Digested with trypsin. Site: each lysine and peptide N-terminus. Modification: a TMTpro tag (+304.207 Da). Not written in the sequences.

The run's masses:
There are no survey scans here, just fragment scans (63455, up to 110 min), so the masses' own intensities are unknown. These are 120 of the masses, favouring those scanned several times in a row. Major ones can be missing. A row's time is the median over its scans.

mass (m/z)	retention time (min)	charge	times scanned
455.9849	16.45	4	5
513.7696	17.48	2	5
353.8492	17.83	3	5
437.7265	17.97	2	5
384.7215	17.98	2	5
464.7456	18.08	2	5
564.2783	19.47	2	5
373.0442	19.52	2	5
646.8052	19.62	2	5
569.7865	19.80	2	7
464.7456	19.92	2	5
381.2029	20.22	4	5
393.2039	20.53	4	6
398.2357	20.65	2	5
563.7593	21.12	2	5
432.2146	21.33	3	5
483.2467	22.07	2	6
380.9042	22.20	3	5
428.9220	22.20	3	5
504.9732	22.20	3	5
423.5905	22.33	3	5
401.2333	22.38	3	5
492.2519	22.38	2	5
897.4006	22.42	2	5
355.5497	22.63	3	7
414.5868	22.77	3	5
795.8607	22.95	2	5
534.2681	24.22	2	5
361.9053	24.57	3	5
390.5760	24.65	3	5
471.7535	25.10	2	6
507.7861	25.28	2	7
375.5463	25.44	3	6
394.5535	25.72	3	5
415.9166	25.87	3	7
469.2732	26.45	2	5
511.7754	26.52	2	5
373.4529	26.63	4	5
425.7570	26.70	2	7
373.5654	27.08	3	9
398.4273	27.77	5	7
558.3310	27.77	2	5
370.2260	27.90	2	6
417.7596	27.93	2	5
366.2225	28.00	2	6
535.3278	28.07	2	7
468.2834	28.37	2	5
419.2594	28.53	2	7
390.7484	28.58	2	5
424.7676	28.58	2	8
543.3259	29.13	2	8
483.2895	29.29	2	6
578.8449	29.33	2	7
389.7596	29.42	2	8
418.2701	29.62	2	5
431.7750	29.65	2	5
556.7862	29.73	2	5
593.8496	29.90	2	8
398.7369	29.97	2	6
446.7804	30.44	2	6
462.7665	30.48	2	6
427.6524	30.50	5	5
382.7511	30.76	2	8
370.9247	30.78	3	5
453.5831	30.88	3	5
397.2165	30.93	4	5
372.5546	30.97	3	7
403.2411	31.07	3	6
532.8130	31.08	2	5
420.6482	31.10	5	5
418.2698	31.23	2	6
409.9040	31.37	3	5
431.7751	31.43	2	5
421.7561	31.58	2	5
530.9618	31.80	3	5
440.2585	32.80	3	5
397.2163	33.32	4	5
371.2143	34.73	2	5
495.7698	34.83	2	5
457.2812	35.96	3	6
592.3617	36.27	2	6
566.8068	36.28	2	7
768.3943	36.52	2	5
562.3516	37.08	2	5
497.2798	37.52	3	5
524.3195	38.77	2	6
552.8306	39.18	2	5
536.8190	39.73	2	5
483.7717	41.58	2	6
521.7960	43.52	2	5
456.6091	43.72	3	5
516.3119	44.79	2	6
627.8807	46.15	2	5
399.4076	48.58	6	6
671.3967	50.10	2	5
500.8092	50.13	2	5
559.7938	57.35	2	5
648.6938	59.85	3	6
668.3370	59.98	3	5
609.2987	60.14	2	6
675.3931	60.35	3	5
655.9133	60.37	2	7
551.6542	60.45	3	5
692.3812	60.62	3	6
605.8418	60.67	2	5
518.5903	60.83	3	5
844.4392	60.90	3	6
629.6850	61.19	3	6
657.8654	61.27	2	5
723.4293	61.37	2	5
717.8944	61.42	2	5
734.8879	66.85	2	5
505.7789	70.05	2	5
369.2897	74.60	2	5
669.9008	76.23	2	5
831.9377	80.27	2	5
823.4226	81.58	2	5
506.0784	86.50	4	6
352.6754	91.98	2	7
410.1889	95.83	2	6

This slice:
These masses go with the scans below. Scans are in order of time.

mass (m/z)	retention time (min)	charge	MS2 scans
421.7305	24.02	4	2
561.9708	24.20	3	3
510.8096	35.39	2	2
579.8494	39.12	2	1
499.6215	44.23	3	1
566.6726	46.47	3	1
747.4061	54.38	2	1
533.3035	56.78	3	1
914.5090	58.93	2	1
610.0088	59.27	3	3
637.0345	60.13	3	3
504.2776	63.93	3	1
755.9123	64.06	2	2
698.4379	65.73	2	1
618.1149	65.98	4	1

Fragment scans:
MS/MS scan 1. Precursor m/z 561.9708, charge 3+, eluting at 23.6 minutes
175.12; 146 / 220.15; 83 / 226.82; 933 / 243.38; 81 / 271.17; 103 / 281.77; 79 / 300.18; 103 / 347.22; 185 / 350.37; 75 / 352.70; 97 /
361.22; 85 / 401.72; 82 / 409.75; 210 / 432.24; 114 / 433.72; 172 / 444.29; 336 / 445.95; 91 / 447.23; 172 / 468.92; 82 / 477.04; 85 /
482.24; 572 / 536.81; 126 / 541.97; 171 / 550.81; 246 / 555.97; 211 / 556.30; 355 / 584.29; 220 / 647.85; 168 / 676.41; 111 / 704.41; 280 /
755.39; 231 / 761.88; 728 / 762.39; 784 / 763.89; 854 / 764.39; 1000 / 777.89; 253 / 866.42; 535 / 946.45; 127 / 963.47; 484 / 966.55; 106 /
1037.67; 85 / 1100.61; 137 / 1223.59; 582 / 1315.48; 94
Peak identities: y11 (1223.59), y9²⁺ (482.24), y8 (866.42), y9 (963.47), p-NH3³⁺ (556.30), b3-NH3 (704.41), b7²⁺ (550.81), y5 (584.29), p-H2O³⁺ (555.97), b4²⁺ (409.75), y8²⁺ (433.72), y4 (447.23), b9²⁺ (647.85), y1 (175.12), b7 (1100.61), y9-NH3 (946.45), b2-NH3²⁺ (271.17), b3-NH3²⁺ (352.70), b3²⁺ (361.22)
Top hit: RPYPPGQHGQSR, probability 99%

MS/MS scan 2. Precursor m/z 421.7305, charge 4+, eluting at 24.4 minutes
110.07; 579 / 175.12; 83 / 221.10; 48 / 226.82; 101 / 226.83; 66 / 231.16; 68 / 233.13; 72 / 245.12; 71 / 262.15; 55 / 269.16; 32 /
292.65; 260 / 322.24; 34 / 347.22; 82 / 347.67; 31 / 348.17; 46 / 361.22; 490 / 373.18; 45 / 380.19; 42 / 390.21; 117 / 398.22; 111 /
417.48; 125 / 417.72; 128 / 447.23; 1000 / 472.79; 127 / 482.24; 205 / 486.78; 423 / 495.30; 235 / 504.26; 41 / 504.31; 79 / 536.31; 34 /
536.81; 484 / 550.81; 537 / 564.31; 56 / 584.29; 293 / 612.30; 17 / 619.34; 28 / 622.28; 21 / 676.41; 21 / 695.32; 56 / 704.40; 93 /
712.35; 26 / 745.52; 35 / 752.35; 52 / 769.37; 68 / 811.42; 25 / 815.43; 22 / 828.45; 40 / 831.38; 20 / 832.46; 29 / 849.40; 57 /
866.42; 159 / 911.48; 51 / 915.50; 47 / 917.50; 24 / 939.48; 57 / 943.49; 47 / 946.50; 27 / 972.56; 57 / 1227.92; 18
Same neutral mass as scan 1, in a different charge state. The peaks in common include scan 1's b3²⁺, b7²⁺, y1, y4, y5, y8 and y9²⁺.
Peak identities: y4 (447.23), Imm-H (110.07), b7²⁺ (550.81), b3²⁺ (361.22), b6²⁺ (486.78), y5 (584.29), y5²⁺ (292.65), y9²⁺ (482.24), y8 (866.42), p-NH3⁴⁺ isotope (417.72), p-NH3⁴⁺ (417.48), y3 (390.21), b3-NH3 (704.40), y1 (175.12), y2-NH3 (245.12), y7 (769.37), b1²⁺ (231.16), y8-NH3 (849.40), b6 (972.56), y6-NH3 (695.32), y2 (262.15), y7-NH3 (752.35), y6-NH3²⁺ (348.17), y3-NH3 (373.18), internal PPGQ (380.19), y6-H2O²⁺ (347.67), b8²⁺ (619.34), y6 (712.35), y11²⁺ (612.30)
Top hit: RPYPPGQHGQSR, probability 99%

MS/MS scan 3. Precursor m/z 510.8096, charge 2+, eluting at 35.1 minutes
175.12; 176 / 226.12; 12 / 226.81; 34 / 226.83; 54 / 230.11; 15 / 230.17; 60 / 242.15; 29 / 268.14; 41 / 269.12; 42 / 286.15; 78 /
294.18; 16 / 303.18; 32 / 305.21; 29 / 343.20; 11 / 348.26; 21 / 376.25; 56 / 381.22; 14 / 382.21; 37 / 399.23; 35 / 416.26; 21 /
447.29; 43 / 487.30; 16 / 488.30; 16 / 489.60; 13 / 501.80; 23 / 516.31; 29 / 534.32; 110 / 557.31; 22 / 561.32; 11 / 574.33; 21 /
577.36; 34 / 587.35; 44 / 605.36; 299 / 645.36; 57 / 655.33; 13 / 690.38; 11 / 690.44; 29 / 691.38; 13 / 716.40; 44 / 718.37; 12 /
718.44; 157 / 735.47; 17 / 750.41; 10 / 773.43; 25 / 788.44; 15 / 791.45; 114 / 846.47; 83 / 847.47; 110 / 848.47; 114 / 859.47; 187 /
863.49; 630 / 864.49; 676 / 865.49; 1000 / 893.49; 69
Peak identities: b4 (605.36), y1 (175.12), b5 (718.44), b3 (534.32), y2-NH3 (286.15), y6 (645.36), b1 (376.25), b4-H2O (587.35), b2 (447.29), y3-NH3 (399.23), a4 (577.36), y2 (303.18), b3-H2O (516.31), a5 (690.44), tag ion (305.21), p-H2O²⁺ (501.80), y5-NH3 (557.31), y3 (416.26), a1 (348.26), y5 (574.33), y4 (487.30), internal ASA (230.11), internal ASAL (343.20)
Top hit: AASALQR, probability 99%

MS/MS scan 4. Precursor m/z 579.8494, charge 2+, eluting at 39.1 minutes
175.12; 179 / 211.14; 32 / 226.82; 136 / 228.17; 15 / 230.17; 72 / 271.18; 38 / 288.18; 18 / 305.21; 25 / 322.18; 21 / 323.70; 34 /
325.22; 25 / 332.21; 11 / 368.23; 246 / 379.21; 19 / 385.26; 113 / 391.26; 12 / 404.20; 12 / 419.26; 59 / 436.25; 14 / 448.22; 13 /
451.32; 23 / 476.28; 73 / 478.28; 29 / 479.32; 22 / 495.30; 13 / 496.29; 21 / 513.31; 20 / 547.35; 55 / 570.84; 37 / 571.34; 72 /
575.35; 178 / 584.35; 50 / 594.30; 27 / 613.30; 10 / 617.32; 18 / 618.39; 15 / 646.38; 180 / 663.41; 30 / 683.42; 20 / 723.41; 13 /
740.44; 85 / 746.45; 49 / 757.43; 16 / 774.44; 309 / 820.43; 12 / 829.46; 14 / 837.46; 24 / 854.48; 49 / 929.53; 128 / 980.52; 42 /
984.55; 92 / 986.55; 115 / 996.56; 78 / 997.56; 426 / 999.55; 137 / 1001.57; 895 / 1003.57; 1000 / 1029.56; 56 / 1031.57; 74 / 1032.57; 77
Peak identities: b5 (774.44), y3-NH3 (368.23), b4 (646.38), y1 (175.12), b3 (575.35), y3 (385.26), y7 (740.44), b2 (476.28), p-NH3²⁺ (571.34), b1 (419.26), a3 (547.35), y5 (584.35), a5 (746.45), y2-NH3 (271.18), p-H2O²⁺ (570.84), tag ion (305.21), y4-NH3 (496.29), y4 (513.31), y6 (683.42), a4 (618.39), y4-H2O (495.30), y7-NH3 (723.41), a1 (391.26)
Top hit: NGVAQPLR, probability 99%

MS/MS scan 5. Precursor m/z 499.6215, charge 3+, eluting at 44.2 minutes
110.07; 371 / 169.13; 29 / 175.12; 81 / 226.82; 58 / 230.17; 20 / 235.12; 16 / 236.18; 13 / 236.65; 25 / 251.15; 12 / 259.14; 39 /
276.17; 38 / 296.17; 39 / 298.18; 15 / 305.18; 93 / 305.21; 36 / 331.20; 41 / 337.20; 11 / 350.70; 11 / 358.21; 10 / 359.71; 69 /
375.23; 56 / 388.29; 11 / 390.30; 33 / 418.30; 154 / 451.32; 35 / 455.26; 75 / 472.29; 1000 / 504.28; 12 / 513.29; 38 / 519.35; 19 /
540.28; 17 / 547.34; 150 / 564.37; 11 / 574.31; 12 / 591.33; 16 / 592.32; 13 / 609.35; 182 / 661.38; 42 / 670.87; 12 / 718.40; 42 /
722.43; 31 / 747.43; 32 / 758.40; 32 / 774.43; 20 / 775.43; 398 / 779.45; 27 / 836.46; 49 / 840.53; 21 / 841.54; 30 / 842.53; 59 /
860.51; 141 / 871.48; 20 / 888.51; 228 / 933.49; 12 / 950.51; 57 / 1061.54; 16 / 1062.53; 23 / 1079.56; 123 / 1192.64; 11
Peak identities: y4 (472.29), b5 (775.43), Imm-H (110.07), b6 (888.51), y5 (609.35), b1 (418.30), b2 (547.34), a6 (860.51), y10 (1079.56), y5²⁺ (305.18), y1 (175.12), y4-NH3 (455.26), y9 (950.51), y3 (375.23), b3 (661.38), b4 (718.40), y5-H2O²⁺ (296.17), y2-NH3 (259.14), y2 (276.17), b7²⁺ (513.29), tag ion (305.21), a1 (390.30), a5 (747.43), b5-NH3 (758.40), y6 (722.43), y7 (779.45), y4²⁺ (236.65), y10-NH3 (1062.53), b6-NH3 (871.48), a2 (519.35), y10²⁺ (540.28), y5-H2O (591.33), y10-H2O (1061.54), internal HP (235.12), internal PVT (298.18), y5-NH3 (592.32), internal LH (251.15), y9-NH3 (933.49), b7-H2O²⁺ (504.28), y3-NH3 (358.21)
Top hit: IENGGLHPVTR, probability 99%

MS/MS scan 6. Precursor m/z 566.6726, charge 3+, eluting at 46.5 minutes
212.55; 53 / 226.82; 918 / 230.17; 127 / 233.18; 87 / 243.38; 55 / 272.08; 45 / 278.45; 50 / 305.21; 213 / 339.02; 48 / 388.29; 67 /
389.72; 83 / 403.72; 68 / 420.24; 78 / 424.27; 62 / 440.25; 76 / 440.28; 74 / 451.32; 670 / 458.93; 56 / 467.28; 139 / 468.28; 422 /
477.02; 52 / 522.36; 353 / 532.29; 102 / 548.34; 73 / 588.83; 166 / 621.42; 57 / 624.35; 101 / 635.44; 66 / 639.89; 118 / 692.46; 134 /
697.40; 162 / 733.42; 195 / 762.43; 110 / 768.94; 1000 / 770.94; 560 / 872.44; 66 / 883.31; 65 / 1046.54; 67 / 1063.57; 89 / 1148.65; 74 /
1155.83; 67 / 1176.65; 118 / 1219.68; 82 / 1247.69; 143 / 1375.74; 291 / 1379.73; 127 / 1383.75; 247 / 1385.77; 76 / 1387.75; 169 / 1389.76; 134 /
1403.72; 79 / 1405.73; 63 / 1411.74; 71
Peak identities: y1 (451.32), y2 (522.36), tag ion (305.21), b8²⁺ (588.83), b9 (1247.69), y4 (692.46), b8 (1176.65), y9²⁺ (639.89), b7²⁺ (532.29), b9²⁺ (624.35), b7 (1063.57), b1 (420.24), b4²⁺ (403.72), b7-NH3 (1046.54), y3 (635.44)
Top hit: DRTETVGLAK, probability 99%

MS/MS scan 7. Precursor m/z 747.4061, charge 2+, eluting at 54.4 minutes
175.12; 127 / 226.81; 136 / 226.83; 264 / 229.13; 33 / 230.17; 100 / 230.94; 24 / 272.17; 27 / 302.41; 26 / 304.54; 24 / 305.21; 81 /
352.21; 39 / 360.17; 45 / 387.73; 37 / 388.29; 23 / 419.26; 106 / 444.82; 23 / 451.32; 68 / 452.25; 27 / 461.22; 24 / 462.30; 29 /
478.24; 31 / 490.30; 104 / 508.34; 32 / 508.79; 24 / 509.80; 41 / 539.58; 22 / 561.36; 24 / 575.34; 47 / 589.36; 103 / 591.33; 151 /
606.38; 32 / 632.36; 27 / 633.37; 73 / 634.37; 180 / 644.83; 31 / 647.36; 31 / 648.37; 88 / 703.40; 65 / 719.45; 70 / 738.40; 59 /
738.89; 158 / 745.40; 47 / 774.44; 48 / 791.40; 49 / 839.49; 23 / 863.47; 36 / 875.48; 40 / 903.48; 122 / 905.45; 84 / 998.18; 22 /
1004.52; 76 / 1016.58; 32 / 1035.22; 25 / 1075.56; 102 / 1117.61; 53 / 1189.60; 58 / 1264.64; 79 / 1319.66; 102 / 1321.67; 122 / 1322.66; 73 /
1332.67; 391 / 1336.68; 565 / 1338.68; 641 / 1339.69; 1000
Peak identities: p-NH3²⁺ (738.89), y5 (591.33), y1 (175.12), b6 (903.48), b1 (419.26), b2 (490.30), b3 (589.36), y10 (1075.56), y8 (905.45), tag ion (305.21), y9 (1004.52), b4 (703.40), p-H2O²⁺ (738.40), b8 (1117.61), y7 (791.40), b5 (774.44), y3-NH3 (360.17), a6 (875.48), y2-NH3 (229.13), b7 (1016.58), y4 (478.24), a2 (462.30), a3 (561.36), y4-NH3 (461.22)
Top hit: NAVNAELTMAR, probability 99%

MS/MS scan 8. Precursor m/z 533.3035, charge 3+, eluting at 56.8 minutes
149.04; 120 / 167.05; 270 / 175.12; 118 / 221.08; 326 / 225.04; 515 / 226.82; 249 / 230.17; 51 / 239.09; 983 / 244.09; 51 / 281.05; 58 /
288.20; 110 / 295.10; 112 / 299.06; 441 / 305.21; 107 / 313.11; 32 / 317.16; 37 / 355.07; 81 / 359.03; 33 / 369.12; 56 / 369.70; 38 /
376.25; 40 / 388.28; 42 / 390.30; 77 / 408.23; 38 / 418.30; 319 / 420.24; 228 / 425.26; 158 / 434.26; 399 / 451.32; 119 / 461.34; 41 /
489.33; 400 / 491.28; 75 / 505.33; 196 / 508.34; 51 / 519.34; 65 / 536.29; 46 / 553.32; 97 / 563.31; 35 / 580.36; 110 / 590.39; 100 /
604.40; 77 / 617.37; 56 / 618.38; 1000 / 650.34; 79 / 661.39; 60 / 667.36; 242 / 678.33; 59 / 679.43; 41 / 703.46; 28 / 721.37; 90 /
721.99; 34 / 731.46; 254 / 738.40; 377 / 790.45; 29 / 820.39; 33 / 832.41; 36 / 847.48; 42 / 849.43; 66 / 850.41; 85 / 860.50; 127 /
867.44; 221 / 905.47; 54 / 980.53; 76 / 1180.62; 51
Peak identities: b3 (618.38), b2 (489.33), y6 (738.40), b1 (418.30), b4 (731.46), y5 (667.36), y7 (867.44), y3 (425.26), b5 (860.50), y1 (175.12), y2 (288.20), tag ion (305.21), y4 (553.32), y6-NH3 (721.37), y7-NH3 (850.41), y5-NH3 (650.34), a1 (390.30), y8 (980.53), y7-H2O (849.43), y4-NH3 (536.29), a2 (461.34), y6²⁺ (369.70), y3-NH3 (408.23), a4 (703.46)
Top hit: LAELEANQHLR, probability 99%

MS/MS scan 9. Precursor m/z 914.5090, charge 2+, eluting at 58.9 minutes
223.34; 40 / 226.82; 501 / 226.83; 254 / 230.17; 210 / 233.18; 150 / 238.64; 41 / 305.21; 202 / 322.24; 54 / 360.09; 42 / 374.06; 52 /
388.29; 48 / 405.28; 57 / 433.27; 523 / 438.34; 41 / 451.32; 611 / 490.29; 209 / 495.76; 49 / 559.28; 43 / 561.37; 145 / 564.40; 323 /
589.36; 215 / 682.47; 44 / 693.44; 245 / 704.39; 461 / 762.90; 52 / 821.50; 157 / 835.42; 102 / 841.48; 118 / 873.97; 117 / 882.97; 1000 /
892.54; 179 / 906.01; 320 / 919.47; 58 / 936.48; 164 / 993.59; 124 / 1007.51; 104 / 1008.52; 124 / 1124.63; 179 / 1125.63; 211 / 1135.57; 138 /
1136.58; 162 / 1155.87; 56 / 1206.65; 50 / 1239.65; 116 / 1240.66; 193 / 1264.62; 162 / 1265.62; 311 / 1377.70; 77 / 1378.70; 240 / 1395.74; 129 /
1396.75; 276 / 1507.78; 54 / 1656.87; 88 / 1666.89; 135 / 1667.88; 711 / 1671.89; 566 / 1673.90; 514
Peak identities: y1 (451.32), b1 (433.27), b4 (704.39), y2 (564.40), p-NH3²⁺ (906.01), y3 (693.44), b3 (589.36), y7 isotope (1125.63), b2 (490.29), tag ion (305.21), y5 (892.54), y7 (1124.63), b6 (936.48), b8 isotope (1136.58), b9 (1264.62), y4 (821.50), a3 (561.37), b8 (1135.57), y10 (1395.74), y6 (993.59), b7 isotope (1008.52), y8 (1239.65), b7 (1007.51), b5 (835.42), b10 (1377.70), a1 (405.28)
Top hit: QGVDMTAQELK, probability 99%

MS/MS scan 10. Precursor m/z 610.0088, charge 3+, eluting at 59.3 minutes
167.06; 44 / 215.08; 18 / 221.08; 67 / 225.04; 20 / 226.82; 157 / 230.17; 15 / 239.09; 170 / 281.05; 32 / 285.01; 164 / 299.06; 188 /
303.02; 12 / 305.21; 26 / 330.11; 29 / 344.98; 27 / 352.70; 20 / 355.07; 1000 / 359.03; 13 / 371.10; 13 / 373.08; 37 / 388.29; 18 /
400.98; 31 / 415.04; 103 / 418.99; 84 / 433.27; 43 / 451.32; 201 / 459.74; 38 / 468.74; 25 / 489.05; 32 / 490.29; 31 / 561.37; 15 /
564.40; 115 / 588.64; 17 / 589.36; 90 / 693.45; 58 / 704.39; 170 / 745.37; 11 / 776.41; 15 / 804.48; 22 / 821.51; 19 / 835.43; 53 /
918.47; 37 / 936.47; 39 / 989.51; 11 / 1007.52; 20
Same neutral mass as scan 9, at another charge and at about the same time. Shared peaks include that scan's b4, b5, b6, b7, y1, y2, y3 and y4.
Peak identities: y1 (451.32), b4 (704.39), y2 (564.40), b3 (589.36), y3 (693.45), b5 (835.43), b1 (433.27), b6 (936.47), b6-H2O (918.47), b2 (490.29), tag ion (305.21), y4-NH3 (804.48), b7 (1007.52), y4 (821.51), a3 (561.37), b7-H2O (989.51)
Top hit: QGVDMTAQELK, probability 99%

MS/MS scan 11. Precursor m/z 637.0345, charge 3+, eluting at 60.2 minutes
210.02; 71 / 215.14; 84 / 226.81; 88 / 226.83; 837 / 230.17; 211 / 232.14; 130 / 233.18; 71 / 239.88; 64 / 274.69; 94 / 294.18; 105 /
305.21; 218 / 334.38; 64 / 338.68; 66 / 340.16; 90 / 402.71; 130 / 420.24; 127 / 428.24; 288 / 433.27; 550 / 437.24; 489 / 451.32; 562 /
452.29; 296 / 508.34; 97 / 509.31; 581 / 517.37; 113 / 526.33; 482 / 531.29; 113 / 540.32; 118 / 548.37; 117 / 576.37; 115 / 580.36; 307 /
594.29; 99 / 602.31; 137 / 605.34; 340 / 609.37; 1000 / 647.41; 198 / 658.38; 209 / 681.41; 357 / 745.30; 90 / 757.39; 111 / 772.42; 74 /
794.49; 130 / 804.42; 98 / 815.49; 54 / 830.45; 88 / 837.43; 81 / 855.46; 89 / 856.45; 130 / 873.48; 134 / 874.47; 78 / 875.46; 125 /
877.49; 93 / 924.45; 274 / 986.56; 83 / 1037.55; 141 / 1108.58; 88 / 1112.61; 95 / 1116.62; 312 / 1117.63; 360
Peak identities: y1 (451.32), b1 (433.27), y3 (681.41), y2 (580.36), tag ion (305.21), b4 (658.38), b6 (873.48), b6-NH3 (856.45), y4 (794.49), internal PGAN (340.16), b6-H2O (855.46), b7 (986.56), b5 (772.42)
Top hit: QPGANTLELTEK, probability 99%

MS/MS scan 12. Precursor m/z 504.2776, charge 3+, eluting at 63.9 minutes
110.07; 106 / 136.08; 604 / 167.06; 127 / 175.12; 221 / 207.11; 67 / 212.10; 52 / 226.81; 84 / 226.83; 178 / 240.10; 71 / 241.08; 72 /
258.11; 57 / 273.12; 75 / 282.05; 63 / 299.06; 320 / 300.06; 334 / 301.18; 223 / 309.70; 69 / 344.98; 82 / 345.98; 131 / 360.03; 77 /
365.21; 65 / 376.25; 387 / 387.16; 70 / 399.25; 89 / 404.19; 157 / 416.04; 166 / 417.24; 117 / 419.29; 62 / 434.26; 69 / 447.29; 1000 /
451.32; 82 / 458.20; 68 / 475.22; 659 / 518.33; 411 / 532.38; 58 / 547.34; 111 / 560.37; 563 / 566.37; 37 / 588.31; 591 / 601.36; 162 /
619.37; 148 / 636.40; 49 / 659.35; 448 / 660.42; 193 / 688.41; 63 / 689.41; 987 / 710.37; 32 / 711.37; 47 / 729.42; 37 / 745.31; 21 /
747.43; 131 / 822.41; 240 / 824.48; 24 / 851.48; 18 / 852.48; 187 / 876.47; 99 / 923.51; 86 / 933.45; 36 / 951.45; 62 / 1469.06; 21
Peak identities: b2 (447.29), b4 (689.41), y4 (475.22), Imm-Y (136.08), y5 (588.31), b3 (560.37), y6 (659.35), b1 (376.25), y7 (822.41), y1 (175.12), b5 (852.48), y3 (404.19), b6 (923.51), y2-NH3 (273.12), y3-NH3 (387.16), y4-NH3 (458.20), a2 (419.29), y8 (951.45), a3 (532.38), y8-H2O (933.45), a5 (824.48)
Top hit: AAIEYAIANDR, probability 99%

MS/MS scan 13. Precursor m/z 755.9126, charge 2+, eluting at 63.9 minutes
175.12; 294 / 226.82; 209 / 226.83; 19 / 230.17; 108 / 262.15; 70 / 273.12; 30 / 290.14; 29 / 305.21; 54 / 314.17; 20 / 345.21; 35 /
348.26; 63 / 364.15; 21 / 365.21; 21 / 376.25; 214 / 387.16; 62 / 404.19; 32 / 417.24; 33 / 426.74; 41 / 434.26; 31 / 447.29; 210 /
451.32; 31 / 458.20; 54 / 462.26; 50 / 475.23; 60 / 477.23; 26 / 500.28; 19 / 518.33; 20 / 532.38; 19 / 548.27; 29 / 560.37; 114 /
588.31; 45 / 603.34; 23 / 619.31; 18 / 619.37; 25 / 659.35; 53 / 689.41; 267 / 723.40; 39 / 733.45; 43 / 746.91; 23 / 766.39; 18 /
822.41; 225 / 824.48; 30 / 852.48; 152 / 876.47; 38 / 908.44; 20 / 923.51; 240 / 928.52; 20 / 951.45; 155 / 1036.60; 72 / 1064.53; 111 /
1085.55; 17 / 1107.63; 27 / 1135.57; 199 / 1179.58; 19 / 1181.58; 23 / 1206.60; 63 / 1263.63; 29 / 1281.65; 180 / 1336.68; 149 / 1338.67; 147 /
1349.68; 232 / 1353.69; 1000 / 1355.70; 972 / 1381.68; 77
Same neutral mass as scan 12, in a different charge state and at about the same time. The peaks in common include that scan's b6, y1, y3, y4, y5, y6, y7 and y8.
Peak identities: y1 (175.12), b4 (689.41), b6 (923.51), y7 (822.41), b1 (376.25), b2 (447.29), y10 (1135.57), y8 (951.45), b5 (852.48), b3 (560.37), y9 (1064.53), b7 (1036.60), a1 (348.26), y3-NH3 (387.16), y4 (475.23), tag ion (305.21), y4-NH3 (458.20), y6 (659.35), y5 (588.31), y3 (404.19), y2-NH3 (273.12), a5 (824.48), y2 (290.14), b8 (1107.63), internal AIEY (477.23), p-H2O²⁺ (746.91), internal EYA (364.15), internal AIE (314.17), a3 (532.38)
Top hit: AAIEYAIANDR, probability 99%

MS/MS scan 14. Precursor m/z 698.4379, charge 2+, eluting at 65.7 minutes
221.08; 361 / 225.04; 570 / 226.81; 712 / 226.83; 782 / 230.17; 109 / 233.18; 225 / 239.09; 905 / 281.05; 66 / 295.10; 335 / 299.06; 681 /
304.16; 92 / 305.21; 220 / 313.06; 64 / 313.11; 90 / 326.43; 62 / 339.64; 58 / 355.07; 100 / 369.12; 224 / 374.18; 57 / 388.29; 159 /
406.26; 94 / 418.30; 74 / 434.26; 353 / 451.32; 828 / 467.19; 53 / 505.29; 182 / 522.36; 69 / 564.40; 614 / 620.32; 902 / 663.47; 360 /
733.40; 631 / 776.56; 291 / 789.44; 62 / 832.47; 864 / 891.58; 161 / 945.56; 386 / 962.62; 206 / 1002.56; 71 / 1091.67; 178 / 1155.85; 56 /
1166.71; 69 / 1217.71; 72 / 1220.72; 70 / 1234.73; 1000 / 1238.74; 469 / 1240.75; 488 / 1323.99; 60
Peak identities: b3 (620.32), b5 (832.47), y1 (451.32), b4 (733.40), y2 (564.40), b6 (945.56), y3 (663.47), b1 (434.26), y4 (776.56), tag ion (305.21), y6 (962.62), b2 (505.29), y5 (891.58), a1 (406.26)
Top hit: EADLVLK, probability 99%

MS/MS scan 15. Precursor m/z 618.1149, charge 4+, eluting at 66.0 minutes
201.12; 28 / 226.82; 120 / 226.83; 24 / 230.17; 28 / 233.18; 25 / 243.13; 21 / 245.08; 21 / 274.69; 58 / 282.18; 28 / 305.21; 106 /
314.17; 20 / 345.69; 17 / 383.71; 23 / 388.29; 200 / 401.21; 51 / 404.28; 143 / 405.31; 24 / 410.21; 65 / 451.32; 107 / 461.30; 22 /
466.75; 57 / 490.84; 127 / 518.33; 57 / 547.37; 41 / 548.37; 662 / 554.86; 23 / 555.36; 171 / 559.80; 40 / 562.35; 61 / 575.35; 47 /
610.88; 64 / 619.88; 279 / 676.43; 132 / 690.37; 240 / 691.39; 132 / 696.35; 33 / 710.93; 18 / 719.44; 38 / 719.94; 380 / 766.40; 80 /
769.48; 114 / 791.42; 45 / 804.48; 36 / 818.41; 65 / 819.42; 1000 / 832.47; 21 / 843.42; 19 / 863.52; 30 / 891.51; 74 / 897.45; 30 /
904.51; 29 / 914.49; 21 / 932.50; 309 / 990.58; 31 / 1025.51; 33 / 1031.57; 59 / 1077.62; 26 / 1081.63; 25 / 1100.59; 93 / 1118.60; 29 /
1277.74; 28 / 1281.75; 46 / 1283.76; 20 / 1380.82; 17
Peak identities: b5 (819.42), y2 (548.37), y7²⁺ (719.94), b6 (932.50), y5²⁺ (619.88), b4 (690.37), y4²⁺ (555.36), b1 (404.28), internal EEK (691.39), y6²⁺ (676.43), y3²⁺ (490.84), y8²⁺ (769.48), y1 (451.32), tag ion (305.21), b8-H2O (1100.59), y5-H2O²⁺ (610.88), internal EK (562.35), b7 (1031.57), y2²⁺ (274.69), b2 (518.33), b3 (575.35), a5 (791.42), internal IEEK (804.48), b8 (1118.60), a6 (904.51), internal SI (201.12), internal EI (243.13), internal DE (245.08), b6-H2O (914.49), y7-H2O²⁺ (710.93)
Top hit: VNGDEIVSIEEKPK, probability 99%

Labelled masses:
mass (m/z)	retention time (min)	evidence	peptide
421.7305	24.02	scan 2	RPYPPGQHGQSR
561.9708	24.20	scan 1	RPYPPGQHGQSR
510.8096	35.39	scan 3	AASALQR
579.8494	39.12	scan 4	NGVAQPLR
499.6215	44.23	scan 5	IENGGLHPVTR
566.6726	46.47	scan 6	DRTETVGLAK
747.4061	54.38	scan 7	NAVNAELTMAR
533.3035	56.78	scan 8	LAELEANQHLR
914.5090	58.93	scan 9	QGVDMTAQELK
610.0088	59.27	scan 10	QGVDMTAQELK
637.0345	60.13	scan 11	QPGANTLELTEK
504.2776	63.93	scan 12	AAIEYAIANDR
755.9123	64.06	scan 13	AAIEYAIANDR
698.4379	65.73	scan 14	EADLVLK
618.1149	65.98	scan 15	VNGDEIVSIEEKPK